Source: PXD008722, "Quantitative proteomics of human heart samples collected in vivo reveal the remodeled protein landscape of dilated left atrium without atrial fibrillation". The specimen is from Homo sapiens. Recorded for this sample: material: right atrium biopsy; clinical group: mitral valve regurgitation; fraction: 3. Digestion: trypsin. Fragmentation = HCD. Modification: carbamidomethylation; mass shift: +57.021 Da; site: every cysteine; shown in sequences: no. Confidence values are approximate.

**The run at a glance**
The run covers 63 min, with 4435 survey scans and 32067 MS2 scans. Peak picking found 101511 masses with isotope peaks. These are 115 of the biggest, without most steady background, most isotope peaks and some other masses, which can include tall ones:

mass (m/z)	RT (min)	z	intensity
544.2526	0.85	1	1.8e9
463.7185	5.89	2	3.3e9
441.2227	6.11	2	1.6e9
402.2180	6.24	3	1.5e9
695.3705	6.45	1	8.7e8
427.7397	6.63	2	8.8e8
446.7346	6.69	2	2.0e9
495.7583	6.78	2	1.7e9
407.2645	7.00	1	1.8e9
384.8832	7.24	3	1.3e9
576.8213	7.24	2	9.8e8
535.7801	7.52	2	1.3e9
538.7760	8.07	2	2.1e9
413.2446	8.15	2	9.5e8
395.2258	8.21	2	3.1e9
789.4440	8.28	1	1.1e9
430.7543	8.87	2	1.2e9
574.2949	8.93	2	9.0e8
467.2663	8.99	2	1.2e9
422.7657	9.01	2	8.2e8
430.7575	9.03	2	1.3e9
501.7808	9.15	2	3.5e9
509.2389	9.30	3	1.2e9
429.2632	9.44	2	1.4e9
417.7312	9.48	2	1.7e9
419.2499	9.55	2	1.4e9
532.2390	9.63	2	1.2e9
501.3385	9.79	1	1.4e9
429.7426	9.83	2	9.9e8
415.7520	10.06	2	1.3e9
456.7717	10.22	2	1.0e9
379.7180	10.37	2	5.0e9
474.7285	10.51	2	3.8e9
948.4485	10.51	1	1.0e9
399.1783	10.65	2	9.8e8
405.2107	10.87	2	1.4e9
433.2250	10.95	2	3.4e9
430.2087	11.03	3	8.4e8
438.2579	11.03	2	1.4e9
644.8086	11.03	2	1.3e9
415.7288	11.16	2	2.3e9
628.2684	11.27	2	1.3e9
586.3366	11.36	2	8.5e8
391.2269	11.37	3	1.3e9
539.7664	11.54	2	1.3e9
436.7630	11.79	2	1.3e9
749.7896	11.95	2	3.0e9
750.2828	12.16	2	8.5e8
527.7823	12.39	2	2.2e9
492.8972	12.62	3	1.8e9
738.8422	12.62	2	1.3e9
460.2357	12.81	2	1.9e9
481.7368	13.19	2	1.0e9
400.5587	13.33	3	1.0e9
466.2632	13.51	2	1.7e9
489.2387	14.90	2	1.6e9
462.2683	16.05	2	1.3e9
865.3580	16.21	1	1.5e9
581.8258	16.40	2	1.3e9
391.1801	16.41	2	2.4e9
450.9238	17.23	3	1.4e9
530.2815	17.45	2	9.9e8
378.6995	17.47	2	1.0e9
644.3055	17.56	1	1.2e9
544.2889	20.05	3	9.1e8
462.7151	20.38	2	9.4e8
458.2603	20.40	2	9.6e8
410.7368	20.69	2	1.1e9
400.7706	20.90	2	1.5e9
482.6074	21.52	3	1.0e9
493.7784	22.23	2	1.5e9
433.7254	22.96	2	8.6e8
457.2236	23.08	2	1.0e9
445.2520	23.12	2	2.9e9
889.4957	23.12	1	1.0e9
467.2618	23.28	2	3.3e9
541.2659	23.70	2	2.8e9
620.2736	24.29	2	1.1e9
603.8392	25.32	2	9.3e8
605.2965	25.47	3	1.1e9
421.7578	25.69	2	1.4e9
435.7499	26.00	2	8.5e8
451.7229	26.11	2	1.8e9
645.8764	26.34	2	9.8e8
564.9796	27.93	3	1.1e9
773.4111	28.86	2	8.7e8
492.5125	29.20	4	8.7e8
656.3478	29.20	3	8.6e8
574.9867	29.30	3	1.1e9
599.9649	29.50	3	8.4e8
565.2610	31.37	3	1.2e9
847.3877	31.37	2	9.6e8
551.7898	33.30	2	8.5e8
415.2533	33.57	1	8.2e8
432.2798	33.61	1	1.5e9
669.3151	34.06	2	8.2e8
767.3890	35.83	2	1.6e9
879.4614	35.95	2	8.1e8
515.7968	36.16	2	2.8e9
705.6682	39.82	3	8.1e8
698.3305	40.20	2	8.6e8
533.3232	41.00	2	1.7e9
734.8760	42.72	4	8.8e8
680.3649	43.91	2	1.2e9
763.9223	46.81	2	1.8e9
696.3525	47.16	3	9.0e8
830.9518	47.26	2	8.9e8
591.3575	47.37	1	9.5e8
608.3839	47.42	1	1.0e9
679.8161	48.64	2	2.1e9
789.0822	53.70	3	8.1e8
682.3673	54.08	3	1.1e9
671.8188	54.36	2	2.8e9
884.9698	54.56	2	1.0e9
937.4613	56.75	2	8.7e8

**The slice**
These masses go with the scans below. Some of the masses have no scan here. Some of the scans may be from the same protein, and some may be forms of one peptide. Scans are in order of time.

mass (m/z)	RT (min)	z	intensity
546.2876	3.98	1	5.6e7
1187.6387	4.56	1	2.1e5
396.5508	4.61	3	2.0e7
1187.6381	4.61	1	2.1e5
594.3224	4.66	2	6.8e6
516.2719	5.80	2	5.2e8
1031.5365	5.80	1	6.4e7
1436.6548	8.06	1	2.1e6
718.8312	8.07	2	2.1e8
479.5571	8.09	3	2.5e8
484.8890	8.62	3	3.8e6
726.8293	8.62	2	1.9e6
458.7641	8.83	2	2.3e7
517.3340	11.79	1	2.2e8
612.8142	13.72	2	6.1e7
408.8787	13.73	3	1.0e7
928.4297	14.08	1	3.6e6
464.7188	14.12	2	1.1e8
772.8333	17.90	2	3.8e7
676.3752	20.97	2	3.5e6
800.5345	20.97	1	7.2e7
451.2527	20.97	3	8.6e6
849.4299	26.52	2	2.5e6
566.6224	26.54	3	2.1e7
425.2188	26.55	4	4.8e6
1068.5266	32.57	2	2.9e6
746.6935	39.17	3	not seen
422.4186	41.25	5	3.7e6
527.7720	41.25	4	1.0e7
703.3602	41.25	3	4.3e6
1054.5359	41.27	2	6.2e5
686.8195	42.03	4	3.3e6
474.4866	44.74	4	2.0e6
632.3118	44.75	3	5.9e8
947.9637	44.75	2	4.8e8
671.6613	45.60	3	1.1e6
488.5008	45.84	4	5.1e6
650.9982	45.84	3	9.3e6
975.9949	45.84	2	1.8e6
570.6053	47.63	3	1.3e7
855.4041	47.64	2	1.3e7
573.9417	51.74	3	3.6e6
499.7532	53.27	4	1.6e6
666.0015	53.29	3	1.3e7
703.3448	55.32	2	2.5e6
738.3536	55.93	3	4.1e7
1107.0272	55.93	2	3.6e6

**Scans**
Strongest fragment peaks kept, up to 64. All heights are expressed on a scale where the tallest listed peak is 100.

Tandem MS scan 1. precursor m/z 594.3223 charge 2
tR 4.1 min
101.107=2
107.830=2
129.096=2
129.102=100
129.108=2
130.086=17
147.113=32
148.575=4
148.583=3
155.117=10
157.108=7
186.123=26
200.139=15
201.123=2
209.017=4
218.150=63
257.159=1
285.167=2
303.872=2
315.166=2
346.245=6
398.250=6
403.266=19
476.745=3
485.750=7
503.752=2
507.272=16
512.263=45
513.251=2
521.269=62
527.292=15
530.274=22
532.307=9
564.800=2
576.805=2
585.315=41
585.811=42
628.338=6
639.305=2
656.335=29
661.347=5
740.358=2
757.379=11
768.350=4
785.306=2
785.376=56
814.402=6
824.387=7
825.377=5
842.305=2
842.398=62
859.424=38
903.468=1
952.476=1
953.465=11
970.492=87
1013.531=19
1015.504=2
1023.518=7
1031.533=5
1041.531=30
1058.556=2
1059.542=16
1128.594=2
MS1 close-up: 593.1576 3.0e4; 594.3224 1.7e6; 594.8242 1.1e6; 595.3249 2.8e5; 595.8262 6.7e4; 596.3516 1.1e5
Ranked matches:
  RQLEEEGKAK (confident)
Annotated peaks:
* 101.107 = immonium K
* 129.102 = y1-H2O
* 130.086 = y1-NH3
* 147.113 = y1
* 186.123 = GK internal
* 200.139 = y2-H2O
* 201.123 = y2-NH3
* 218.150 = y2
* 257.159 = GKA internal
* 285.167 = b2
* 315.166 = EGK internal
* 346.245 = y3
* 398.250 = b3
* 403.266 = y4
* 476.745 = b8-H2O 2+
* 485.750 = b8 2+
* 512.263 = b9-H2O 2+
* 521.269 = b9 2+
* 527.292 = b4
* 532.307 = y5
* 585.315 = prec-H2O 2+
* 585.811 = prec-NH3 2+
* 628.338 = a5
* 639.305 = b5-NH3
* 656.335 = b5
* 661.347 = y6
* 757.379 = a6
* 768.350 = b6-NH3
* 785.376 = b6
* 814.402 = a7
* 824.387 = b7-H2O
* 825.377 = b7-NH3
* 842.398 = b7
* 903.468 = y8
* 952.476 = b8-H2O
* 953.465 = b8-NH3
* 970.492 = b8
* 1013.531 = y9-H2O
* 1023.518 = b9-H2O
* 1031.533 = y9
* 1041.531 = b9

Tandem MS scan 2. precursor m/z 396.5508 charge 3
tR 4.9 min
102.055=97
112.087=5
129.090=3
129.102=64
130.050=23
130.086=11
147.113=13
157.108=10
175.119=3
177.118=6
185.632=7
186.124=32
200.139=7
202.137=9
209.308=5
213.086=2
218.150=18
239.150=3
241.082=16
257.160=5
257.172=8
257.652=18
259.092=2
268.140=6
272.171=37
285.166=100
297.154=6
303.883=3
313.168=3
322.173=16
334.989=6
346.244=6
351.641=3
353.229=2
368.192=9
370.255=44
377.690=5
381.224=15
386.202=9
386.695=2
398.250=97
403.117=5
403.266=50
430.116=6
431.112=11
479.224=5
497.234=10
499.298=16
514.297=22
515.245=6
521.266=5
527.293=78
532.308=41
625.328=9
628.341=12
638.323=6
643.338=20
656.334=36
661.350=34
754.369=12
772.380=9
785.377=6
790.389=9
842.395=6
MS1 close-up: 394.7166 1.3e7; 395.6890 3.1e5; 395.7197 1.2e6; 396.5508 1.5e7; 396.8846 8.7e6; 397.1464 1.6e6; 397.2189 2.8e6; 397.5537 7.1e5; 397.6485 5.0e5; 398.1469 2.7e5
The same neutral mass as scan 1, in a different charge state. Shared peaks include scan 1's b7, b9 2+, y1, y2, y3, y4, y5 and y6.
Ranked matches:
  RQLEEEGKAK (confident)
Annotated peaks:
* 102.055 = immonium E
* 112.087 = immonium R-NH3
* 129.102 = y1-H2O
* 130.086 = y1-NH3
* 147.113 = y1
* 186.124 = GK internal
* 200.139 = y2-H2O
* 202.137 = y4 2+
* 218.150 = y2
* 241.082 = EE-H2O internal
* 257.160 = GKA internal
* 257.172 = a2
* 257.652 = y5-H2O 2+
* 259.092 = EE internal
* 268.140 = b2-NH3
* 285.166 = b2
* 322.173 = y6-H2O 2+
* 346.244 = y3
* 370.255 = a3
* 381.224 = b3-NH3
* 386.202 = EGKA internal
* 386.695 = y7-H2O 2+
* 398.250 = b3
* 403.266 = y4
* 499.298 = a4
* 514.297 = y5-H2O
* 521.266 = b9 2+
* 527.293 = b4
* 532.308 = y5
* 628.341 = a5
* 638.323 = b5-H2O
* 643.338 = y6-H2O
* 656.334 = b5
* 661.350 = y6
* 772.380 = y7-H2O
* 785.377 = b6
* 790.389 = y7
* 842.395 = b7

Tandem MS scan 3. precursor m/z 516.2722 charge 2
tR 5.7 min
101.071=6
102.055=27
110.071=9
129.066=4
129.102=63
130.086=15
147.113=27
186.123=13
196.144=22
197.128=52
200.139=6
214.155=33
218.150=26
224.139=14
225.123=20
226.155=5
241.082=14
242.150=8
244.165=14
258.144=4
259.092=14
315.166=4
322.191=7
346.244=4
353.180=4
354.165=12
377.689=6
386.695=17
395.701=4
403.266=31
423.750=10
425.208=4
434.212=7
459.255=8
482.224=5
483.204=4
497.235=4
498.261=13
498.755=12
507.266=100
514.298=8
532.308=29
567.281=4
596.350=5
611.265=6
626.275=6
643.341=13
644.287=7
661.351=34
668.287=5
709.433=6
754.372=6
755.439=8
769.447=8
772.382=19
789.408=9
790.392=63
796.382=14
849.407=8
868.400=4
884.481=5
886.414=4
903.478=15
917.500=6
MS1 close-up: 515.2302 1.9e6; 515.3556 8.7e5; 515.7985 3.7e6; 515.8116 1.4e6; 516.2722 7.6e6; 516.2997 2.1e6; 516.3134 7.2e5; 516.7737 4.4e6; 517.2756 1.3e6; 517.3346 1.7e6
Compared with scan 1, the neutral mass is about 156.10 Da lighter. Recurring here: scan 1's y1, y2, y3, y4, y5, y6 and y8. Moved by the same mass: that scan's b3 to 242.150 (b2 here).
Ranked matches:
  QLEEEGKAK (confident)
Annotated peaks:
* 101.071 = a1
* 102.055 = immonium E
* 129.102 = y1-H2O
* 130.086 = y1-NH3
* 147.113 = y1
* 186.123 = GK internal
* 200.139 = y2-H2O
* 214.155 = a2
* 218.150 = y2
* 224.139 = b2-H2O
* 225.123 = b2-NH3
* 241.082 = EE-H2O internal
* 242.150 = b2
* 258.144 = y5-NH3 2+
* 259.092 = EE internal
* 315.166 = EGK internal
* 346.244 = y3
* 353.180 = b3-H2O
* 354.165 = b3-NH3
* 386.695 = y7-H2O 2+
* 395.701 = y7 2+
* 403.266 = y4
* 434.212 = b8-H2O 2+
* 482.224 = b4-H2O
* 483.204 = b4-NH3
* 507.266 = prec-H2O 2+
* 514.298 = y5-H2O
* 532.308 = y5
* 611.265 = b5-H2O
* 643.341 = y6-H2O
* 661.351 = y6
* 668.287 = b6-H2O
* 772.382 = y7-H2O
* 790.392 = y7
* 796.382 = b7-H2O
* 868.400 = b8-NH3
* 903.478 = y8

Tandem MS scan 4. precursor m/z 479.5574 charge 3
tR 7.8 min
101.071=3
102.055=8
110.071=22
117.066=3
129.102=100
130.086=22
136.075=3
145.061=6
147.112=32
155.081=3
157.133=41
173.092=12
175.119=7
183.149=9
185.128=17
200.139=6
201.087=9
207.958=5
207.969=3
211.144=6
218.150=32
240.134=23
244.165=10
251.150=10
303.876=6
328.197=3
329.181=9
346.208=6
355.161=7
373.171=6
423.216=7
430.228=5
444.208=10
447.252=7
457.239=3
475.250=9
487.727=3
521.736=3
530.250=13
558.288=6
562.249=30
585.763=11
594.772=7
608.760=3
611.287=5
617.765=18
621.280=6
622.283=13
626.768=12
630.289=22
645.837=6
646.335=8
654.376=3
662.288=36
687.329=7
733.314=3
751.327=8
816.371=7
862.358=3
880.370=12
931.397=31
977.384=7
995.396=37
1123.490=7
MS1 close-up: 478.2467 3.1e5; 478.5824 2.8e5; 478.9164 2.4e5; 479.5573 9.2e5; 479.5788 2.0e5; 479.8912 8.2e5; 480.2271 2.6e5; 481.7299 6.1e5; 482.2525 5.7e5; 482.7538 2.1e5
Ranked matches:
  LAEKDEEM[Oxidation]EQAK (confident)
Annotated peaks:
* 101.071 = immonium Q
* 102.055 = immonium E
* 129.102 = y1-H2O
* 130.086 = y1-NH3
* 147.112 = y1
* 157.133 = a2
* 173.092 = AE-CO internal
* 185.128 = b2
* 200.139 = y2-H2O
* 201.087 = AE internal
* 218.150 = y2
* 328.197 = y3-H2O
* 329.181 = y3-NH3
* 346.208 = y3
* 355.161 = EKD-H2O internal
* 373.171 = EKD internal
* 444.208 = AEKD internal
* 457.239 = y4-H2O
* 475.250 = y4
* 530.250 = y9-CH4SO 2+
* 558.288 = y5-CH4SO
* 562.249 = y9 2+
* 594.772 = y10-CH4SO 2+
* 617.765 = y10-H2O 2+
* 622.283 = y5
* 626.768 = y10 2+
* 630.289 = y11-CH4SO 2+
* 662.288 = y11 2+
* 687.329 = y6-CH4SO
* 733.314 = y6-H2O
* 751.327 = y6
* 816.371 = y7-CH4SO
* 862.358 = y7-H2O
* 880.370 = y7
* 931.397 = y8-CH4SO
* 977.384 = y8-H2O
* 995.396 = y8
* 1123.490 = y9

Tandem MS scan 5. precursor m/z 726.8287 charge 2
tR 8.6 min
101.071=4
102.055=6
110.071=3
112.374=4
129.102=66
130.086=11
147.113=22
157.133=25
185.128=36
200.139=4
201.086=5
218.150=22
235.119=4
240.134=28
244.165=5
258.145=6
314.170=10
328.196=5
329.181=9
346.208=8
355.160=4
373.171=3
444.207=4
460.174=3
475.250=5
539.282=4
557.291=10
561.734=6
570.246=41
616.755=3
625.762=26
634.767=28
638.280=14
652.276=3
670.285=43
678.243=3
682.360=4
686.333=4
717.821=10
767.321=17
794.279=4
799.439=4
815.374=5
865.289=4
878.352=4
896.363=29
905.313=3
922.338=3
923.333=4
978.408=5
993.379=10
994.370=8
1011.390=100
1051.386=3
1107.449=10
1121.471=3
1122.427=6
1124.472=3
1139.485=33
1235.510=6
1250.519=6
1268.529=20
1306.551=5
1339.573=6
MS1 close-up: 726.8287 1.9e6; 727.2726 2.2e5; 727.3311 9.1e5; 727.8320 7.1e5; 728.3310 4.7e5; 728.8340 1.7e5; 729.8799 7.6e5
Against scan 4, the neutral mass is about 15.99 Da heavier. Shared peaks include scan 4's b2, y1, y2, y3 and y4. Moved by the same mass: scan 4's y5 to 638.280, y6 to 767.321, y7 to 896.363, y8 to 1011.390, y9 to 1139.485.
Ranked matches:
  LAEKDEEM[Dioxidation]EQAK (fairly confident)
Annotated peaks:
* 101.071 = immonium Q
* 102.055 = immonium E
* 129.102 = y1-H2O
* 130.086 = y1-NH3
* 147.113 = y1
* 157.133 = a2
* 185.128 = b2
* 200.139 = y2-H2O
* 201.086 = AE internal
* 218.150 = y2
* 240.134 = EK-H2O internal
* 258.145 = EK internal
* 314.170 = b3
* 328.196 = y3-H2O
* 329.181 = y3-NH3
* 346.208 = y3
* 355.160 = EKD-H2O internal
* 373.171 = EKD internal
* 444.207 = AEKD internal
* 475.250 = y4
* 539.282 = b5-H2O
* 557.291 = b5
* 561.734 = y9-NH3 2+
* 570.246 = y9 2+
* 625.762 = y10-H2O 2+
* 634.767 = y10 2+
* 638.280 = y5
* 670.285 = y11 2+
* 686.333 = b6
* 717.821 = prec-H2O 2+
* 767.321 = y6
* 815.374 = b7
* 878.352 = y7-H2O
* 896.363 = y7
* 978.408 = b8
* 993.379 = y8-H2O
* 994.370 = y8-NH3
* 1011.390 = y8
* 1107.449 = b9
* 1121.471 = y9-H2O
* 1139.485 = y9
* 1235.510 = b10
* 1250.519 = y10-H2O
* 1268.529 = y10
* 1306.551 = b11
* 1339.573 = y11

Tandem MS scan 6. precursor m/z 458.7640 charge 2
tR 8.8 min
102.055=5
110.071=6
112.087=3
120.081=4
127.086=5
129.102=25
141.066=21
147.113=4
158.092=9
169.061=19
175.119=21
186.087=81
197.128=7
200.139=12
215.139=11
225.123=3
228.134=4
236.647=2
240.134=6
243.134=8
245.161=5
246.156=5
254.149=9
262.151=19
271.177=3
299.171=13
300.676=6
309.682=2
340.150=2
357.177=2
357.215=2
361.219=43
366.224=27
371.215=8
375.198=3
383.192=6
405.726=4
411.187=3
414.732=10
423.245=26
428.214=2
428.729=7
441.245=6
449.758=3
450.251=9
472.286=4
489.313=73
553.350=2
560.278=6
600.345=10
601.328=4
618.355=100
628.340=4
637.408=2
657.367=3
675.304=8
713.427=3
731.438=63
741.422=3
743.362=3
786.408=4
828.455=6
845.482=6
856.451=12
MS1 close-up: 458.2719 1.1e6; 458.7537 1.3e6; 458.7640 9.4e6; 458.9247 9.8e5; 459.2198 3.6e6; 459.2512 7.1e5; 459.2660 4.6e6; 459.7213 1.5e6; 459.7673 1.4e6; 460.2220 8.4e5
Ranked matches:
  ANLEKVSR (confident)
Annotated peaks:
* 102.055 = immonium E
* 112.087 = immonium R-NH3
* 158.092 = a2
* 169.061 = b2-NH3
* 175.119 = y1
* 186.087 = b2
* 200.139 = NL-CO internal
* 215.139 = LE-CO internal
* 225.123 = LE-H2O internal
* 228.134 = NL internal
* 236.647 = y4-NH3 2+
* 243.134 = LE internal
* 245.161 = y4 2+
* 262.151 = y2
* 271.177 = a3
* 299.171 = b3
* 300.676 = y5-H2O 2+
* 309.682 = y5 2+
* 357.177 = NLE internal
* 357.215 = y6-H2O 2+
* 361.219 = y3
* 366.224 = y6 2+
* 411.187 = b4-NH3
* 414.732 = y7-NH3 2+
* 423.245 = y7 2+
* 428.214 = b4
* 449.758 = prec-H2O 2+
* 450.251 = prec-NH3 2+
* 472.286 = y4-NH3
* 489.313 = y4
* 600.345 = y5-H2O
* 601.328 = y5-NH3
* 618.355 = y5
* 713.427 = y6-H2O
* 731.438 = y6
* 828.455 = y7-NH3
* 845.482 = y7

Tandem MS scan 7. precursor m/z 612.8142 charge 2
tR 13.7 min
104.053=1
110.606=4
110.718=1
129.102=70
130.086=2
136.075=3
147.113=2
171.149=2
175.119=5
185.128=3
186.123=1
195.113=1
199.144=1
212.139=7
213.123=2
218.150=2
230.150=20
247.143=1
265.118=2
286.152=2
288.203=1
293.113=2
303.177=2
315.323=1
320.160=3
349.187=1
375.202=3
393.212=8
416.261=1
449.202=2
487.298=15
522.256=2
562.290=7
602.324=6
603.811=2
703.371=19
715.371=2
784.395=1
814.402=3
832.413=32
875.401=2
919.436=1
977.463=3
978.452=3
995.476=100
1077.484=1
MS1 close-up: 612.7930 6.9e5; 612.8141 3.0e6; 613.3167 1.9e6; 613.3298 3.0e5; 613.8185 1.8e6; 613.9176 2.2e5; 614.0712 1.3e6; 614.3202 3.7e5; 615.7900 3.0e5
Ranked matches:
  TKYETDAIQR (confident)
Annotated peaks:
* 136.075 = immonium Y
* 175.119 = y1
* 185.128 = AI internal
* 212.139 = b2-H2O
* 213.123 = b2-NH3
* 230.150 = b2
* 265.118 = YE-CO internal
* 286.152 = y2-NH3
* 293.113 = YE internal
* 303.177 = y2
* 375.202 = b3-H2O
* 393.212 = b3
* 416.261 = y3
* 487.298 = y4
* 522.256 = b4
* 562.290 = y9 2+
* 602.324 = y5
* 603.811 = prec-H2O 2+
* 703.371 = y6
* 814.402 = y7-H2O
* 832.413 = y7
* 977.463 = y8-H2O
* 978.452 = y8-NH3
* 995.476 = y8

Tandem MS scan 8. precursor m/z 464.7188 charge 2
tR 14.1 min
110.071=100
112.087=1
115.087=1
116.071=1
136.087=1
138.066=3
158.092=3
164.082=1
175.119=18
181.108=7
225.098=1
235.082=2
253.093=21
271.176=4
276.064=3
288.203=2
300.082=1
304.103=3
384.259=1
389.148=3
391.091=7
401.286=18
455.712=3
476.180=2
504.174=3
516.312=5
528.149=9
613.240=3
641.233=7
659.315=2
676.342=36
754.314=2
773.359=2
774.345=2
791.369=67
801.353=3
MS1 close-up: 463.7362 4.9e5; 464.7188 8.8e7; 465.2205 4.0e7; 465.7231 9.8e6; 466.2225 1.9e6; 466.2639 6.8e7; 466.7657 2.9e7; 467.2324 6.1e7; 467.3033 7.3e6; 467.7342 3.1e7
Ranked matches:
  HDCDLLR (confident)
Annotated peaks:
* 110.071 = immonium H
* 112.087 = immonium R-NH3
* 158.092 = y1-NH3
* 175.119 = y1
* 225.098 = a2
* 235.082 = b2-H2O
* 253.093 = b2
* 271.176 = y2-NH3
* 276.064 = DC internal
* 288.203 = y2
* 384.259 = y3-NH3
* 389.148 = CDL internal
* 391.091 = DCD internal
* 401.286 = y3
* 455.712 = prec-H2O 2+
* 504.174 = DCDL internal
* 516.312 = y4
* 528.149 = b4
* 613.240 = a5
* 641.233 = b5
* 659.315 = y5-NH3
* 676.342 = y5
* 754.314 = b6
* 773.359 = y6-H2O
* 774.345 = y6-NH3
* 791.369 = y6

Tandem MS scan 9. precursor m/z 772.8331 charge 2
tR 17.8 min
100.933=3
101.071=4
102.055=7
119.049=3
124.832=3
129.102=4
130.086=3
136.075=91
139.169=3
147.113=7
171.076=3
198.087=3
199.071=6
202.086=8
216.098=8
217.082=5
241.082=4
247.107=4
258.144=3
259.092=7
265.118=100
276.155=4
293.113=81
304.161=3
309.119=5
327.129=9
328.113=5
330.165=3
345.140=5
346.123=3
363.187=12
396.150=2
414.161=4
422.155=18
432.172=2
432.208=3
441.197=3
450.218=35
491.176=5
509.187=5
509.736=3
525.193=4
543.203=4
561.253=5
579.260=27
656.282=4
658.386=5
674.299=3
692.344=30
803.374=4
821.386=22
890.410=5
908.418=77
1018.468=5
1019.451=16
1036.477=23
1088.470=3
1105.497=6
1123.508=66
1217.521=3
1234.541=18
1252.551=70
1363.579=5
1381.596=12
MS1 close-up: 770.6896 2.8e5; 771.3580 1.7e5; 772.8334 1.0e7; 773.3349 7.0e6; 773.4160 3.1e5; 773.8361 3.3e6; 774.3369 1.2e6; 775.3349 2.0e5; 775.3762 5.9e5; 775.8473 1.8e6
Ranked matches:
  YEESQSELESSQ[Deamidated]K (confident)
Annotated peaks:
* 101.071 = immonium Q
* 102.055 = immonium E
* 129.102 = y1-H2O
* 130.086 = y1-NH3
* 136.075 = immonium Y
* 147.113 = y1
* 198.087 = SQ-H2O internal
* 199.071 = ES-H2O internal
* 216.098 = SQ internal
* 217.082 = ES internal
* 241.082 = EE-H2O internal
* 258.144 = y2-H2O
* 259.092 = EE internal
* 265.118 = a2
* 276.155 = y2
* 293.113 = b2
* 327.129 = ESQ-H2O internal
* 328.113 = EES-H2O internal
* 330.165 = SEL internal
* 345.140 = ESQ internal
* 346.123 = EES internal
* 363.187 = y3
* 422.155 = b3
* 432.172 = ESQS internal
* 432.208 = y4-H2O
* 450.218 = y4
* 491.176 = b4-H2O
* 509.187 = b4
* 509.736 = y9-H2O 2+
* 561.253 = y5-H2O
* 579.260 = y5
* 692.344 = y6
* 803.374 = y7-H2O
* 821.386 = y7
* 890.410 = y8-H2O
* 908.418 = y8
* 1018.468 = y9-H2O
* 1019.451 = y9-NH3
* 1036.477 = y9
* 1105.497 = y10-H2O
* 1123.508 = y10
* 1234.541 = y11-H2O
* 1252.551 = y11
* 1363.579 = y12-H2O
* 1381.596 = y12

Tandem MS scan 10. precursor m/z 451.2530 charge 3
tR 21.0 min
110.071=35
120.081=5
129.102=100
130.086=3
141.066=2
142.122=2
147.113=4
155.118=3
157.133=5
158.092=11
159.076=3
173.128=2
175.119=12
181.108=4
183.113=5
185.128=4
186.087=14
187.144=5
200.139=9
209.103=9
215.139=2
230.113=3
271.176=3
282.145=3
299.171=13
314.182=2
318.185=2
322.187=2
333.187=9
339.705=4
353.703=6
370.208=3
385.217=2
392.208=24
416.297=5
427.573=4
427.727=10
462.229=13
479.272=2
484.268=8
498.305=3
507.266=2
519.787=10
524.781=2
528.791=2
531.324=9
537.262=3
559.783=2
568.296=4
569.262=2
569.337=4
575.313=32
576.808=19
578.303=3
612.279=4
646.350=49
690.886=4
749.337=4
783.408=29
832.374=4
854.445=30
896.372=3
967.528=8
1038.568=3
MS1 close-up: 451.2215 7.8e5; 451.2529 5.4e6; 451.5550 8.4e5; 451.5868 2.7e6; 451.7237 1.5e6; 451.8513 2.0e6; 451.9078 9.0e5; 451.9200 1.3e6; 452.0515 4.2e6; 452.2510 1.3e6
Ranked matches:
  AKNALAHALQ[Deamidated]SAR (confident)
Annotated peaks:
* 110.071 = immonium H
* 141.066 = SA-H2O internal
* 157.133 = AL-CO internal
* 158.092 = y1-NH3
* 159.076 = SA internal
* 175.119 = y1
* 181.108 = AH-CO internal
* 183.113 = b2-NH3
* 185.128 = AL internal
* 186.087 = NA internal
* 200.139 = b2
* 209.103 = AH internal
* 299.171 = NAL internal
* 314.182 = b3
* 322.187 = LAH internal
* 333.187 = y3
* 353.703 = b7 2+
* 370.208 = NALA internal
* 385.217 = b4
* 392.208 = y7 2+
* 427.573 = y12 3+
* 427.727 = y8 2+
* 462.229 = y4
* 484.268 = y9 2+
* 498.305 = b5
* 519.787 = y10 2+
* 568.296 = y11-NH3 2+
* 569.337 = b6
* 575.313 = y5
* 576.808 = y11 2+
* 646.350 = y6
* 783.408 = y7
* 854.445 = y8
* 967.528 = y9
* 1038.568 = y10

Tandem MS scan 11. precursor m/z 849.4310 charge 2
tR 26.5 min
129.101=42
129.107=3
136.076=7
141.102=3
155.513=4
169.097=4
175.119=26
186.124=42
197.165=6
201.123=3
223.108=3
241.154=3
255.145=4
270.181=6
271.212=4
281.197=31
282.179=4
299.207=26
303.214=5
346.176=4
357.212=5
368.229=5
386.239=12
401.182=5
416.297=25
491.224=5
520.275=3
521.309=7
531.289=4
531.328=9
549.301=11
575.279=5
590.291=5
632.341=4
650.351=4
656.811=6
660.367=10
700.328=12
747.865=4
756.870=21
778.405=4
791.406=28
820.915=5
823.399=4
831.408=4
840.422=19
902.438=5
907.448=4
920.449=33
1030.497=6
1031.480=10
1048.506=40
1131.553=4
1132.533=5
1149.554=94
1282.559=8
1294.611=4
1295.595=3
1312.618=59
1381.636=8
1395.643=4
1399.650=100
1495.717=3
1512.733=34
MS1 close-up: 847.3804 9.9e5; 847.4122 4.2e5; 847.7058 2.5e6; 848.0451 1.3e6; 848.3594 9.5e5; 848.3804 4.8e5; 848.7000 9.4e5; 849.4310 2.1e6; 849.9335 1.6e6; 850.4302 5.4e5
Ranked matches:
  GKLSYTQQ[Deamidated]MEDLKR (confident)
Annotated peaks:
* 136.076 = immonium Y
* 169.097 = b2-NH3
* 175.119 = y1
* 186.124 = b2
* 201.123 = LS internal
* 271.212 = a3
* 281.197 = b3-H2O
* 282.179 = b3-NH3
* 299.207 = b3
* 303.214 = y2
* 357.212 = DLK internal
* 368.229 = b4-H2O
* 386.239 = b4
* 416.297 = y3
* 521.309 = a5
* 531.289 = b5-H2O
* 531.328 = y4
* 549.301 = b5
* 575.279 = y9 2+
* 632.341 = b6-H2O
* 650.351 = b6
* 656.811 = y10 2+
* 660.367 = y5
* 700.328 = y11 2+
* 747.865 = y12-H2O 2+
* 756.870 = y12 2+
* 778.405 = b7
* 791.406 = y6
* 820.915 = y13 2+
* 840.422 = prec-H2O 2+
* 902.438 = y7-H2O
* 907.448 = b8
* 920.449 = y7
* 1030.497 = y8-H2O
* 1031.480 = y8-NH3
* 1048.506 = y8
* 1131.553 = y9-H2O
* 1132.533 = y9-NH3
* 1149.554 = y9
* 1282.559 = b11
* 1294.611 = y10-H2O
* 1295.595 = y10-NH3
* 1312.618 = y10
* 1381.636 = y11-H2O
* 1395.643 = b12
* 1399.650 = y11
* 1495.717 = y12-NH3
* 1512.733 = y12

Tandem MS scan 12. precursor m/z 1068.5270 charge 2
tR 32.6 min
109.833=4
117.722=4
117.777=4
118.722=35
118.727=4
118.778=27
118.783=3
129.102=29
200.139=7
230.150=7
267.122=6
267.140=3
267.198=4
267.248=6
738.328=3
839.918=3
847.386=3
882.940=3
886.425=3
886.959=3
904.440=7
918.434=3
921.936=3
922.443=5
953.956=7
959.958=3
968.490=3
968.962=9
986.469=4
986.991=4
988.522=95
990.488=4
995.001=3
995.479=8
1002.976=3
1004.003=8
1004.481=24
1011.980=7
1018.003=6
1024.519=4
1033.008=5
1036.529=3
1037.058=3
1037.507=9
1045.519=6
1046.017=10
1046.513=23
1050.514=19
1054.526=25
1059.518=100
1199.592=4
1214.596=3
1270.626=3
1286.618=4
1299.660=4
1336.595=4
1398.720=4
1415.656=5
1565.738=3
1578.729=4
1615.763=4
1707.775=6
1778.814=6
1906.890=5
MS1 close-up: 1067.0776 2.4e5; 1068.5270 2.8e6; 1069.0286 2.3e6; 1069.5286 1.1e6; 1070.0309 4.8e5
Ranked matches: unidentified

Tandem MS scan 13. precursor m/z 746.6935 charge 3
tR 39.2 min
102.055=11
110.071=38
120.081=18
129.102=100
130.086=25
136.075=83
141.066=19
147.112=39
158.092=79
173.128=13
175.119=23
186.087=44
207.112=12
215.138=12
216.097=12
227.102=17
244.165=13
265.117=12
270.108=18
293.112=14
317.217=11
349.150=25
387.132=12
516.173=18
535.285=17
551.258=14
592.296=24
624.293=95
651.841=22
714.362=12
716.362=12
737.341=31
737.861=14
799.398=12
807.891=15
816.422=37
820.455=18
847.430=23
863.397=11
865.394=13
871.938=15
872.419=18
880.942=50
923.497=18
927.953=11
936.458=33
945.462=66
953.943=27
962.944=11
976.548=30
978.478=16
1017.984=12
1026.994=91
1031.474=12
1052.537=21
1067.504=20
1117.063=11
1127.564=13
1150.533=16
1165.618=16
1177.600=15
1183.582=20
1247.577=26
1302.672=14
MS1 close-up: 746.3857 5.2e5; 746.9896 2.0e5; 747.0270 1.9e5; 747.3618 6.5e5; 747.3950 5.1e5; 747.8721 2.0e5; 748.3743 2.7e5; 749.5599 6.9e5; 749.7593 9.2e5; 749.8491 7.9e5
Ranked matches:
  NAYEESLEHLETFKREN[Deamidated]K (fairly confident)
Annotated peaks:
* 102.055 = immonium E
* 110.071 = immonium H
* 120.081 = immonium F
* 129.102 = y1-H2O
* 130.086 = y1-NH3
* 136.075 = immonium Y
* 147.112 = y1
* 158.092 = a2
* 186.087 = b2
* 265.117 = YE-CO internal
* 293.112 = YE internal
* 349.150 = b3
* 651.841 = y10 2+
* 716.362 = y11 2+
* 816.422 = y13 2+
* 871.938 = y14-H2O 2+
* 880.942 = y14 2+
* 923.497 = y7
* 936.458 = y15-H2O 2+
* 945.462 = y15 2+
* 1017.984 = y16-H2O 2+
* 1026.994 = y16 2+
* 1052.537 = y8
* 1165.618 = y9
* 1302.672 = y10

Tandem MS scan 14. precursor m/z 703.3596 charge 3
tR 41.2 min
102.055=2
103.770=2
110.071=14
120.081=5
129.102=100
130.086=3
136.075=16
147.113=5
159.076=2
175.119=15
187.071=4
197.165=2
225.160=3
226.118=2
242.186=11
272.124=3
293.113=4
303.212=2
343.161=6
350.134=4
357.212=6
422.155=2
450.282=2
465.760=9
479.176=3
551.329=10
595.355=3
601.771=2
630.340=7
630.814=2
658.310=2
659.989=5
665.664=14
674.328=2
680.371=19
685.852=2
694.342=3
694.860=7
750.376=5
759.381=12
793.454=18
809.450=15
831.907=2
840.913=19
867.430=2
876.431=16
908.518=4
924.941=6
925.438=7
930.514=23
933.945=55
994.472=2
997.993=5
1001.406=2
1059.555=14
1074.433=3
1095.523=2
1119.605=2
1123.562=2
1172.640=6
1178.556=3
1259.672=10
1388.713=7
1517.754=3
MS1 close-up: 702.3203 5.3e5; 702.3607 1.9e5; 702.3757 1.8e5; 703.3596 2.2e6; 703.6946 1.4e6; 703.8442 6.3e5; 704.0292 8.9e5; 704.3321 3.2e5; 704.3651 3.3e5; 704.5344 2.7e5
Ranked matches:
  LKN[Deamidated]AYEESLEHLETFKR (confident)
Annotated peaks:
* 102.055 = immonium E
* 110.071 = immonium H
* 120.081 = immonium F
* 136.075 = immonium Y
* 159.076 = N[Deamidated]A-CO internal
* 175.119 = y1
* 187.071 = N[Deamidated]A internal
* 225.160 = b2-NH3
* 242.186 = b2
* 293.113 = YE internal
* 303.212 = y2
* 350.134 = N[Deamidated]AY internal
* 357.212 = b3
* 422.155 = YEE internal
* 450.282 = y3
* 465.760 = y7 2+
* 479.176 = N[Deamidated]AYE internal
* 551.329 = y4
* 630.340 = y10 2+
* 658.310 = b11 2+
* 665.664 = y16 3+
* 680.371 = y5
* 685.852 = y11-H2O 2+
* 694.860 = y11 2+
* 750.376 = y12-H2O 2+
* 759.381 = y12 2+
* 793.454 = y6
* 831.907 = y13-H2O 2+
* 840.913 = y13 2+
* 867.430 = y14-H2O 2+
* 876.431 = y14 2+
* 924.941 = y15-H2O 2+
* 925.438 = y15-NH3 2+
* 930.514 = y7
* 933.945 = y15 2+
* 997.993 = y16 2+
* 1059.555 = y8
* 1172.640 = y9
* 1178.556 = b10
* 1259.672 = y10
* 1388.713 = y11
* 1517.754 = y12

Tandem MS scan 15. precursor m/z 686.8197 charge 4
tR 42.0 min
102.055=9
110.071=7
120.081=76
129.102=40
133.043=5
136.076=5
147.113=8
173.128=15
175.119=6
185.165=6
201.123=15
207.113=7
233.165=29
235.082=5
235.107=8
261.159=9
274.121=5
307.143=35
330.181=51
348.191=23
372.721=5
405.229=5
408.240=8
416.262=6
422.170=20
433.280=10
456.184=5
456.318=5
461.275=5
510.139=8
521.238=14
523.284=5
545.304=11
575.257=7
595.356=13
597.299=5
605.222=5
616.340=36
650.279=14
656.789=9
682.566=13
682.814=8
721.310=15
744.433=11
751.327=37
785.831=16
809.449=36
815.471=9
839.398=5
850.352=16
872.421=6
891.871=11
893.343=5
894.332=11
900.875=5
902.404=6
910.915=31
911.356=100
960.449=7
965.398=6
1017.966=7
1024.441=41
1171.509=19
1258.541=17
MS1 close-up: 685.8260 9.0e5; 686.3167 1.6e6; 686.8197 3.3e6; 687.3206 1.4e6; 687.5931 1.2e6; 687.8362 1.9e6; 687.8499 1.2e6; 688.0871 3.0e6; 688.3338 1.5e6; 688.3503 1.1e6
Ranked matches:
  HD[Dehydrated]CDLLREQYEEETEAKAELQR (leaning)
  HDCD[Dehydrated]LLREQYEEETEAKAELQR (doubtful)
Annotated peaks for the first candidate:
* 102.055 = immonium E
* 110.071 = immonium H
* 133.043 = immonium C(cam)
* 136.076 = immonium Y
* 175.119 = y1
* 235.082 = b2
* 372.721 = y6 2+
* 408.240 = y7 2+
* 416.262 = y3
* 510.139 = b4
* 523.284 = y9 2+
* 545.304 = y4
* 575.257 = b9 2+
* 616.340 = y5
* 656.789 = b10 2+
* 682.566 = prec-NH3 4+
* 682.814 = prec-NH3 4+ M+1
* 721.310 = b11 2+
* 744.433 = y6
* 785.831 = b12 2+
* 815.471 = y7
* 850.352 = b13 2+
* 891.871 = b14-H2O 2+
* 900.875 = b14 2+
* 965.398 = b15 2+

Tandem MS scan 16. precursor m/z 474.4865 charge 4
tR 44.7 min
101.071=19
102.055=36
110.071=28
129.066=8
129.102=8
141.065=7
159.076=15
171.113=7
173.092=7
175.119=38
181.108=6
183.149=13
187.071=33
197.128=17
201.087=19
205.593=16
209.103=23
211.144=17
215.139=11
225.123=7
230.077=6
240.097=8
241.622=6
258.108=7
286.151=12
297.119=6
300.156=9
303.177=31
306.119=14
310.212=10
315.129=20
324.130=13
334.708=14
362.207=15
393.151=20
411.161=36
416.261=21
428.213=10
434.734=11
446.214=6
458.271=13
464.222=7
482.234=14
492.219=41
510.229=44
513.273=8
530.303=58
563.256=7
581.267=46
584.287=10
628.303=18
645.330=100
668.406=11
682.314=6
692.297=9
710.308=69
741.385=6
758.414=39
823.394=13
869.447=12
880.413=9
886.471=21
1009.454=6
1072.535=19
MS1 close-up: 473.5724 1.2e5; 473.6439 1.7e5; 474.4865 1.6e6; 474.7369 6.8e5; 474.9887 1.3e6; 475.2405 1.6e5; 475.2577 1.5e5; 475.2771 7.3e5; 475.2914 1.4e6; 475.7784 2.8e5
Ranked matches:
  HADSVAELGEQIDNLQR (confident)
Annotated peaks:
* 101.071 = immonium Q
* 102.055 = immonium E
* 110.071 = immonium H
* 159.076 = AD-CO internal
* 171.113 = VA internal
* 173.092 = AE-CO internal
* 175.119 = y1
* 181.108 = a2
* 187.071 = AD internal
* 201.087 = AE internal
* 209.103 = b2
* 230.077 = DN internal
* 240.097 = EQ-H2O internal
* 258.108 = EQ internal
* 286.151 = y2-NH3
* 297.119 = GEQ-H2O internal
* 300.156 = VAE internal
* 303.177 = y2
* 306.119 = b3-H2O
* 315.129 = GEQ internal
* 324.130 = b3
* 393.151 = b4-H2O
* 411.161 = b4
* 416.261 = y3
* 428.213 = LGEQ internal
* 434.734 = y7-H2O 2+
* 482.234 = a5
* 492.219 = b5-H2O
* 510.229 = b5
* 513.273 = y4-NH3
* 530.303 = y4
* 563.256 = b6-H2O
* 581.267 = b6
* 628.303 = y5-NH3
* 645.330 = y5
* 682.314 = a7
* 692.297 = b7-H2O
* 710.308 = b7
* 741.385 = y6-NH3
* 758.414 = y6
* 823.394 = b8
* 869.447 = y7-NH3
* 880.413 = b9
* 886.471 = y7
* 1009.454 = b10
* 1072.535 = y9

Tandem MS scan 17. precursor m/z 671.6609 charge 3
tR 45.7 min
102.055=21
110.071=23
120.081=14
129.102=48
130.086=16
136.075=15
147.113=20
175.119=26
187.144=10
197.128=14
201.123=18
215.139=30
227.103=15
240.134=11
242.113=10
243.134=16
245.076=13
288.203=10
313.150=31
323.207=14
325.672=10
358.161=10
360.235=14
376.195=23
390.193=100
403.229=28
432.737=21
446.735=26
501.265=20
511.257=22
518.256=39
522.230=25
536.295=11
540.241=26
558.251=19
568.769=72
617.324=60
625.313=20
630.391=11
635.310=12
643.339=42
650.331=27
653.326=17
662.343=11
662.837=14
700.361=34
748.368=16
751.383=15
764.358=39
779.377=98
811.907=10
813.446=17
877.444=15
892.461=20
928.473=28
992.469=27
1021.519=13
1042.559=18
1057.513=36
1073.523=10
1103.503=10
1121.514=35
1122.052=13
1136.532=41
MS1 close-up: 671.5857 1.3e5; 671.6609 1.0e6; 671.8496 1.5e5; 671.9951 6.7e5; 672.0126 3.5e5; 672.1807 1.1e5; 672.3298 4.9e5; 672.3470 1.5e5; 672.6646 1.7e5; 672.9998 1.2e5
Ranked matches:
  HRLQ[Deamidated]NEIEDLM[Oxidation]VDVER (leaning)
  HRLQN[Deamidated]EIEDLM[Oxidation]VDVER (doubtful)
Annotated peaks for the first candidate:
* 102.055 = immonium E
* 110.071 = immonium H
* 175.119 = y1
* 215.139 = LQ[Deamidated]-CO internal
* 243.134 = LQ[Deamidated] internal
* 245.076 = ED internal
* 325.672 = b5 2+
* 358.161 = IED internal
* 390.193 = b6 2+
* 403.229 = y3
* 446.735 = b7 2+
* 511.257 = b8 2+
* 518.256 = y4
* 536.295 = b4
* 568.769 = b9 2+
* 617.324 = y5
* 625.313 = b10 2+
* 650.331 = b5
* 700.361 = y6-CH4SO
* 748.368 = b12 2+
* 751.383 = a6
* 764.358 = y6
* 779.377 = b6
* 813.446 = y7-CH4SO
* 877.444 = y7
* 892.461 = b7
* 928.473 = y8-CH4SO
* 992.469 = y8
* 1057.513 = y9-CH4SO
* 1103.503 = y9-H2O
* 1121.514 = y9
* 1136.532 = b9

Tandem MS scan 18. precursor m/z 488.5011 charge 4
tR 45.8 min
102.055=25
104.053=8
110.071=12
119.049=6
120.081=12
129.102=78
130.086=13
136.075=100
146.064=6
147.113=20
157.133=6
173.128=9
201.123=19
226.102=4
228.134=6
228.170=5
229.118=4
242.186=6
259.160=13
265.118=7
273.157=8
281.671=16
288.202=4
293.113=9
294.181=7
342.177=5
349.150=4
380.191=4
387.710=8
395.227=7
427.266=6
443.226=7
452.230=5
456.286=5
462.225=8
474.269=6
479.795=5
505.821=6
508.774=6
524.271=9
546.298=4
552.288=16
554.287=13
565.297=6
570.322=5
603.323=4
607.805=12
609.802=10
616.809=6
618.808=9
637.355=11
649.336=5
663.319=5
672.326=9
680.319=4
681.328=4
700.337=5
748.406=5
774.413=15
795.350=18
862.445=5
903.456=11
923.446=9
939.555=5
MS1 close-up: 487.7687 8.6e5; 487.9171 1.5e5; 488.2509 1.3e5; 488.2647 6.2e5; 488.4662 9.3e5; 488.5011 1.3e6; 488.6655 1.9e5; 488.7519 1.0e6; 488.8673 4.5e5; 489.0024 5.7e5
Ranked matches:
  LKNAYEESLEHLETFK (confident)
Annotated peaks:
* 102.055 = immonium E
* 110.071 = immonium H
* 120.081 = immonium F
* 129.102 = y1-H2O
* 130.086 = y1-NH3
* 136.075 = immonium Y
* 147.113 = y1
* 173.128 = SL-CO internal
* 201.123 = SL internal
* 242.186 = b2
* 265.118 = YE-CO internal
* 293.113 = YE internal
* 294.181 = y2
* 349.150 = NAY internal
* 380.191 = LEH internal
* 387.710 = y6 2+
* 395.227 = y3
* 427.266 = b4
* 443.226 = y7-H2O 2+
* 452.230 = y7 2+
* 508.774 = y8 2+
* 524.271 = y4
* 552.288 = y9 2+
* 607.805 = y10-H2O 2+
* 616.809 = y10 2+
* 637.355 = y5
* 672.326 = y11-H2O 2+
* 681.328 = y11 2+
* 774.413 = y6
* 903.456 = y7

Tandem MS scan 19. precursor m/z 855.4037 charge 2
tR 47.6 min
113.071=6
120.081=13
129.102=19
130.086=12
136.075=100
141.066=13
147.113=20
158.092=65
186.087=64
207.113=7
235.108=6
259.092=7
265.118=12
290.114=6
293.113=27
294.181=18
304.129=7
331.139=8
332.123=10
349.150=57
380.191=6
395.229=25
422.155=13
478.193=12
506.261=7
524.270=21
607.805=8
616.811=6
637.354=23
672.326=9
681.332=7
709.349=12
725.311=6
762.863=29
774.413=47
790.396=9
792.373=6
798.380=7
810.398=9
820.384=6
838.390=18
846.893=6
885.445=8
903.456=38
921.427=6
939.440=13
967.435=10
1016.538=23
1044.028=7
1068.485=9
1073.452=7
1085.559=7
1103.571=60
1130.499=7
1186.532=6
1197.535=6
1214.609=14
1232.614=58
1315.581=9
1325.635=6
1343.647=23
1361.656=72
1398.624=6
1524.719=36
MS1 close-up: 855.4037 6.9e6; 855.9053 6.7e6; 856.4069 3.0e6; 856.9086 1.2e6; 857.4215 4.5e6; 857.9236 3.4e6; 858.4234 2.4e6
Relative to scan 18, the neutral mass is about 241.18 Da lighter. Recurring here: that scan's y2, y3, y4, y5, y6, y7, y10 2+ and y11 2+. Moved by the same mass: scan 18's b4 to 186.087 (b2 here).
Ranked matches:
  NAYEESLEHLETFK (confident)
Annotated peaks:
* 120.081 = immonium F
* 129.102 = y1-H2O
* 130.086 = y1-NH3
* 136.075 = immonium Y
* 147.113 = y1
* 158.092 = a2
* 186.087 = b2
* 207.113 = AY-CO internal
* 235.108 = AY internal
* 259.092 = EE internal
* 265.118 = YE-CO internal
* 293.113 = YE internal
* 294.181 = y2
* 331.139 = b3-H2O
* 332.123 = b3-NH3
* 349.150 = b3
* 380.191 = LEH internal
* 395.229 = y3
* 422.155 = YEE internal
* 478.193 = b4
* 506.261 = y4-H2O
* 524.270 = y4
* 607.805 = y10-H2O 2+
* 616.811 = y10 2+
* 637.354 = y5
* 672.326 = y11-H2O 2+
* 681.332 = y11 2+
* 762.863 = y12 2+
* 774.413 = y6
* 798.380 = y13 2+
* 846.893 = prec-NH3 2+
* 885.445 = y7-H2O
* 903.456 = y7
* 1016.538 = y8
* 1073.452 = b9
* 1085.559 = y9-H2O
* 1103.571 = y9
* 1186.532 = b10
* 1214.609 = y10-H2O
* 1232.614 = y10
* 1315.581 = b11
* 1343.647 = y11-H2O
* 1361.656 = y11
* 1398.624 = b12-H2O
* 1524.719 = y12

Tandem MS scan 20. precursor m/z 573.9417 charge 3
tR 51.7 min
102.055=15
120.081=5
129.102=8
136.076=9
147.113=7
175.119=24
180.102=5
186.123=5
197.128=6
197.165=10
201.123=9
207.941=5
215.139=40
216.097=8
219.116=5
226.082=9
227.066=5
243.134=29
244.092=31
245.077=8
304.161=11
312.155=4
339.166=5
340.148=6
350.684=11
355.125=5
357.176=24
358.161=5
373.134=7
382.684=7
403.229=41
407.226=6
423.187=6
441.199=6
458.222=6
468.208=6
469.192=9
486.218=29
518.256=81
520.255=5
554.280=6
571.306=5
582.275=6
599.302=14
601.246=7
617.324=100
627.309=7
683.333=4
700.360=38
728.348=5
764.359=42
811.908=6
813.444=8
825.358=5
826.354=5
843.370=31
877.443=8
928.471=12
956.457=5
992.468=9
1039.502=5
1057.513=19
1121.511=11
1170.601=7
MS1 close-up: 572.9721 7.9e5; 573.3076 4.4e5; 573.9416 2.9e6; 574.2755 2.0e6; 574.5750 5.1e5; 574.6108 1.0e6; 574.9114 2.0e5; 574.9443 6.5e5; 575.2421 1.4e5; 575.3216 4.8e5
Ranked matches:
  LQ[Deamidated]NEIEDLM[Oxidation]VDVER (confident)
Annotated peaks:
* 102.055 = immonium E
* 175.119 = y1
* 215.139 = a2
* 216.097 = Q[Deamidated]N-CO internal
* 227.066 = ED-H2O internal
* 243.134 = b2
* 244.092 = Q[Deamidated]N internal
* 245.077 = ED internal
* 304.161 = y2
* 339.166 = b3-H2O
* 340.148 = b3-NH3
* 350.684 = y6-CH4SO 2+
* 355.125 = Q[Deamidated]NE-H2O internal
* 357.176 = b3
* 358.161 = IED internal
* 373.134 = Q[Deamidated]NE internal
* 382.684 = y6 2+
* 403.229 = y3
* 458.222 = a4
* 468.208 = b4-H2O
* 469.192 = b4-NH3
* 486.218 = b4
* 518.256 = y4
* 571.306 = a5
* 582.275 = b5-NH3
* 599.302 = b5
* 617.324 = y5
* 700.360 = y6-CH4SO
* 728.348 = b6
* 764.359 = y6
* 813.444 = y7-CH4SO
* 825.358 = b7-H2O
* 843.370 = b7
* 877.443 = y7
* 928.471 = y8-CH4SO
* 956.457 = b8
* 992.468 = y8
* 1057.513 = y9-CH4SO
* 1121.511 = y9
* 1170.601 = y10-CH4SO

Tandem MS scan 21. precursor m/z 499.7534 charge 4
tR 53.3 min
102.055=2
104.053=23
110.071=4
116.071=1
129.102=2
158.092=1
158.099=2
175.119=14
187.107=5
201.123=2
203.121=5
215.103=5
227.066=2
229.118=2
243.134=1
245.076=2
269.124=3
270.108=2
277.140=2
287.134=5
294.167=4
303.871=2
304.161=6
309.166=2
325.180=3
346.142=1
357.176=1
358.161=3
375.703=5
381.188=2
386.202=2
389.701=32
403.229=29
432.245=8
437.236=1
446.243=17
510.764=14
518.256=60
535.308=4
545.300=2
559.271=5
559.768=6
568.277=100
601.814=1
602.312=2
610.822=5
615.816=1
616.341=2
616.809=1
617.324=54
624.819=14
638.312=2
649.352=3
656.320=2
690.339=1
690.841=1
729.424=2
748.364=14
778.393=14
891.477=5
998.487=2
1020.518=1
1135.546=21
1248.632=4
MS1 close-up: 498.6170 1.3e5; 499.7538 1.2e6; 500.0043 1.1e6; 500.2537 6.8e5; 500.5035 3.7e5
Relative to scan 20, the neutral mass is about 276.18 Da heavier. Shared peaks include that scan's y1, y2, y3, y4 and y5.
Ranked matches:
  HRLQNEIEDLMVDVER (confident)
Annotated peaks:
* 102.055 = immonium E
* 104.053 = immonium M
* 110.071 = immonium H
* 158.092 = y1-NH3
* 175.119 = y1
* 187.107 = VD-CO internal
* 201.123 = DL-CO internal
* 215.103 = VD internal
* 227.066 = ED-H2O internal
* 229.118 = DL internal
* 243.134 = EI internal
* 245.076 = ED internal
* 277.140 = b2-NH3
* 287.134 = y2-NH3
* 294.167 = b2
* 304.161 = y2
* 309.166 = y5 2+
* 325.180 = b5 2+
* 346.142 = MVD internal
* 357.176 = NEI internal
* 358.161 = IED internal
* 381.188 = b6-NH3 2+
* 386.202 = y3-NH3
* 389.701 = b6 2+
* 403.229 = y3
* 437.236 = b7-H2O 2+
* 446.243 = b7 2+
* 510.764 = b8 2+
* 518.256 = y4
* 535.308 = b4
* 559.271 = b9-H2O 2+
* 559.768 = b9-NH3 2+
* 568.277 = b9 2+
* 615.816 = b10-H2O 2+
* 617.324 = y5
* 624.819 = b10 2+
* 649.352 = b5
* 690.339 = b11 2+
* 690.841 = b11 2+ M+1
* 748.364 = y6
* 778.393 = b6
* 891.477 = b7
* 1020.518 = b8
* 1135.546 = b9
* 1248.632 = b10

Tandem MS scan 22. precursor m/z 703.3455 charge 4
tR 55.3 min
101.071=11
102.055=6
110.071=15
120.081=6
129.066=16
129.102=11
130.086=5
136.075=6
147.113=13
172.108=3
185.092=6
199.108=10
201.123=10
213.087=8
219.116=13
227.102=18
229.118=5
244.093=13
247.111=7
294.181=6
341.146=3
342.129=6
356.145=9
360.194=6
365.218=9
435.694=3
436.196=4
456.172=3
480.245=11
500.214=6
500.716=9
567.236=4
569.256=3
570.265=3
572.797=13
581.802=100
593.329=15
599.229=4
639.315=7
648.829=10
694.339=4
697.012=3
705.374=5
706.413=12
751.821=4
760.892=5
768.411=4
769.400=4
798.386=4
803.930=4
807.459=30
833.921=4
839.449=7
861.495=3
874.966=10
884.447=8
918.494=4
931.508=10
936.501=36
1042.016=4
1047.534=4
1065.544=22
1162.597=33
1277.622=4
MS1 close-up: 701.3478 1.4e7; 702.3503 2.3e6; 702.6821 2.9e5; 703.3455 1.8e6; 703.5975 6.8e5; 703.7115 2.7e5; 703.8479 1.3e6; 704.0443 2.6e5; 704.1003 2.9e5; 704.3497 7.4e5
Ranked matches:
  N[Deamidated]LQEEISDLTEQLGEGGKNVHELEK (fairly confident)
Annotated peaks:
* 101.071 = immonium Q
* 102.055 = immonium E
* 110.071 = immonium H
* 129.102 = y1-H2O
* 130.086 = y1-NH3
* 147.113 = y1
* 201.123 = a2
* 219.116 = y5 3+
* 229.118 = b2
* 648.829 = y12 2+
* 705.374 = y13 2+
* 760.892 = y14-NH3 2+
* 769.400 = y14 2+
* 833.921 = y15 2+
* 884.447 = y16 2+
* 1042.016 = y19 2+

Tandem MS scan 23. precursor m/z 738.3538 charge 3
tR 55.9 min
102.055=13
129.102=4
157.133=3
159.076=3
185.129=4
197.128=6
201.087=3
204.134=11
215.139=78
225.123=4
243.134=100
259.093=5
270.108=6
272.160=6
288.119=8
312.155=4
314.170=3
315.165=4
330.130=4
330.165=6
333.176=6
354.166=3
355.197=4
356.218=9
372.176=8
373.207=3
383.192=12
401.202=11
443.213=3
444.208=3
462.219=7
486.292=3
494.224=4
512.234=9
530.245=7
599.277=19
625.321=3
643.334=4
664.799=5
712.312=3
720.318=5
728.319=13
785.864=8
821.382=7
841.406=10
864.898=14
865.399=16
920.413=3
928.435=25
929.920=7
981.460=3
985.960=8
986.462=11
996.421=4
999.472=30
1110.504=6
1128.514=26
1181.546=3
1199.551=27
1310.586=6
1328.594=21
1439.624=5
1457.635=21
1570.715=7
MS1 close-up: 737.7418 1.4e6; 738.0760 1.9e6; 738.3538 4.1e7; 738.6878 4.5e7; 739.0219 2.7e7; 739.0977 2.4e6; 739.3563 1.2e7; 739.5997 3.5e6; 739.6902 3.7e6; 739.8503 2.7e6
Ranked matches:
  LELQ[Deamidated]SALEEAEASLEHEEGK (confident)
Annotated peaks:
* 102.055 = immonium E
* 129.102 = y1-H2O
* 157.133 = AL-CO internal
* 159.076 = SA internal
* 185.129 = AL internal
* 201.087 = EA internal
* 204.134 = y2
* 215.139 = a2
* 225.123 = b2-H2O
* 243.134 = b2
* 259.093 = EE internal
* 270.108 = Q[Deamidated]SA-H2O internal
* 272.160 = SAL internal
* 288.119 = Q[Deamidated]SA internal
* 312.155 = LQ[Deamidated]S-H2O internal
* 314.170 = ALE internal
* 315.165 = y3-H2O
* 330.130 = EEA internal
* 330.165 = LQ[Deamidated]S internal
* 333.176 = y3
* 354.166 = ELQ[Deamidated]-H2O internal
* 356.218 = b3
* 372.176 = ELQ[Deamidated] internal
* 401.202 = LQ[Deamidated]SA internal
* 443.213 = ALEE internal
* 444.208 = y4-H2O
* 462.219 = y4
* 599.277 = y5
* 625.321 = b6-H2O
* 643.334 = b6
* 664.799 = y12 2+
* 720.318 = y13-H2O 2+
* 728.319 = y6
* 785.864 = y14 2+
* 821.382 = y15 2+
* 841.406 = y7
* 864.898 = y16 2+
* 865.399 = y16 2+ M+1
* 920.413 = y17-H2O 2+
* 928.435 = y8
* 981.460 = y9-H2O
* 985.960 = y18 2+
* 986.462 = y18 2+ M+1
* 999.472 = y9
* 1110.504 = y10-H2O
* 1128.514 = y10
* 1181.546 = y11-H2O
* 1199.551 = y11
* 1310.586 = y12-H2O
* 1328.594 = y12
* 1439.624 = y13-H2O
* 1457.635 = y13
* 1570.715 = y14

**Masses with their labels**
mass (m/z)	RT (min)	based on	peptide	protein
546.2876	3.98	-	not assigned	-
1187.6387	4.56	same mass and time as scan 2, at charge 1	RQLEEEGKAK	MYH6
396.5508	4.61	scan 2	RQLEEEGKAK	MYH6
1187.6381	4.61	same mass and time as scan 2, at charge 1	RQLEEEGKAK	MYH6
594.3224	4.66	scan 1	RQLEEEGKAK	MYH6
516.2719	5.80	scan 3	QLEEEGKAK	MYH6
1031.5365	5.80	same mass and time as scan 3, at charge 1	QLEEEGKAK	MYH6
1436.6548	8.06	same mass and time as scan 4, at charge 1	LAEKDEEM[Oxidation]EQAK	MYH6 (or a close relative)
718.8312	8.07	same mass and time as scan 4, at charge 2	LAEKDEEM[Oxidation]EQAK	MYH6 (or a close relative)
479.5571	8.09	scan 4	LAEKDEEM[Oxidation]EQAK	MYH6 (or a close relative)
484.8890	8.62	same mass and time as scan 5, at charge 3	LAEKDEEM[Dioxidation]EQAK	MYH6 (or a close relative)
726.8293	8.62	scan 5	LAEKDEEM[Dioxidation]EQAK	MYH6 (or a close relative)
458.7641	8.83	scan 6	ANLEKVSR	MYH6
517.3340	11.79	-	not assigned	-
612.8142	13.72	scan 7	TKYETDAIQR	MYH6 (or a close relative)
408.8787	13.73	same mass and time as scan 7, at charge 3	TKYETDAIQR	MYH6 (or a close relative)
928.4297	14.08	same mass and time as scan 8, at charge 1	HDCDLLR	MYH6 (or a close relative)
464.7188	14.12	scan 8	HDCDLLR	MYH6 (or a close relative)
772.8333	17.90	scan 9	YEESQSELESSQ[Deamidated]K	MYH6 (or a close relative)
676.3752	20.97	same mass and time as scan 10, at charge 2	AKNALAHALQ[Deamidated]SAR	MYH6 (or a close relative)
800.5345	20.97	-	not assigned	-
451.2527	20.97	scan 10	AKNALAHALQ[Deamidated]SAR	MYH6 (or a close relative)
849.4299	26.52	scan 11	GKLSYTQQ[Deamidated]MEDLKR	MYH6
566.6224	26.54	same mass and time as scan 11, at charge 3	GKLSYTQQ[Deamidated]MEDLKR	MYH6
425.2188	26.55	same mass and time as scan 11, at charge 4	GKLSYTQQ[Deamidated]MEDLKR	MYH6
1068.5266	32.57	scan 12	not assigned	-
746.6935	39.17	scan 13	NAYEESLEHLETFKREN[Deamidated]K	MYH6 (or a close relative)
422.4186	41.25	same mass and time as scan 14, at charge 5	LKN[Deamidated]AYEESLEHLETFKR	MYH6 (or a close relative)
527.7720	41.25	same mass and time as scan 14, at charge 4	LKN[Deamidated]AYEESLEHLETFKR	MYH6 (or a close relative)
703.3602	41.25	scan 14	LKN[Deamidated]AYEESLEHLETFKR	MYH6 (or a close relative)
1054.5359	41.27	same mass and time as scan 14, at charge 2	LKN[Deamidated]AYEESLEHLETFKR	MYH6 (or a close relative)
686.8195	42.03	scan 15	HD[Dehydrated]CDLLREQYEEETEAKAELQR (site uncertain)	MYH6 (or a close relative)
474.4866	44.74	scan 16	HADSVAELGEQIDNLQR	MYH6 (or a close relative)
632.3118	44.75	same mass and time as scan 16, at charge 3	HADSVAELGEQIDNLQR	MYH6 (or a close relative)
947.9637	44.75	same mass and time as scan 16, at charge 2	HADSVAELGEQIDNLQR	MYH6 (or a close relative)
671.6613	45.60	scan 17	HRLQ[Deamidated]NEIEDLM[Oxidation]VDVER (site uncertain)	MYH6 (or a close relative)
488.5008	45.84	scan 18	LKNAYEESLEHLETFK	MYH6 (or a close relative)
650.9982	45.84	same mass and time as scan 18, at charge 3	LKNAYEESLEHLETFK	MYH6 (or a close relative)
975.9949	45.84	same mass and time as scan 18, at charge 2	LKNAYEESLEHLETFK	MYH6 (or a close relative)
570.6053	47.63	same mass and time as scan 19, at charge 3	NAYEESLEHLETFK	MYH6 (or a close relative)
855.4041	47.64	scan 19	NAYEESLEHLETFK	MYH6 (or a close relative)
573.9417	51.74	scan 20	LQ[Deamidated]NEIEDLM[Oxidation]VDVER	MYH6 (or a close relative)
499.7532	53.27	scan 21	HRLQNEIEDLMVDVER	MYH6 (or a close relative)
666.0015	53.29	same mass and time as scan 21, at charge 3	HRLQNEIEDLMVDVER	MYH6 (or a close relative)
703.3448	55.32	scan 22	N[Deamidated]LQEEISDLTEQLGEGGKNVHELEK	MYH6
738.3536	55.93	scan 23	LELQ[Deamidated]SALEEAEASLEHEEGK	MYH6
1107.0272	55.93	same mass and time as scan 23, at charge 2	LELQ[Deamidated]SALEEAEASLEHEEGK	MYH6

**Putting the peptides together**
- Scans 1, 2, 3, 4, 5, 6, 7, 8, 9, 10, 11, 13, 14, 15, 16, 17, 18, 19, 20, 21, 22 and 23: 19 peptides of Myosin-6 (MYH6, P13533). These scans cover residues 1198-1214, 1245-1252, 1306-1361, 1375-1384, 1421-1436, 1462-1474, 1486-1530, 1540-1559 and 1578-1589 of its 1939 residues. 13 of the peptides could also come from a close relative.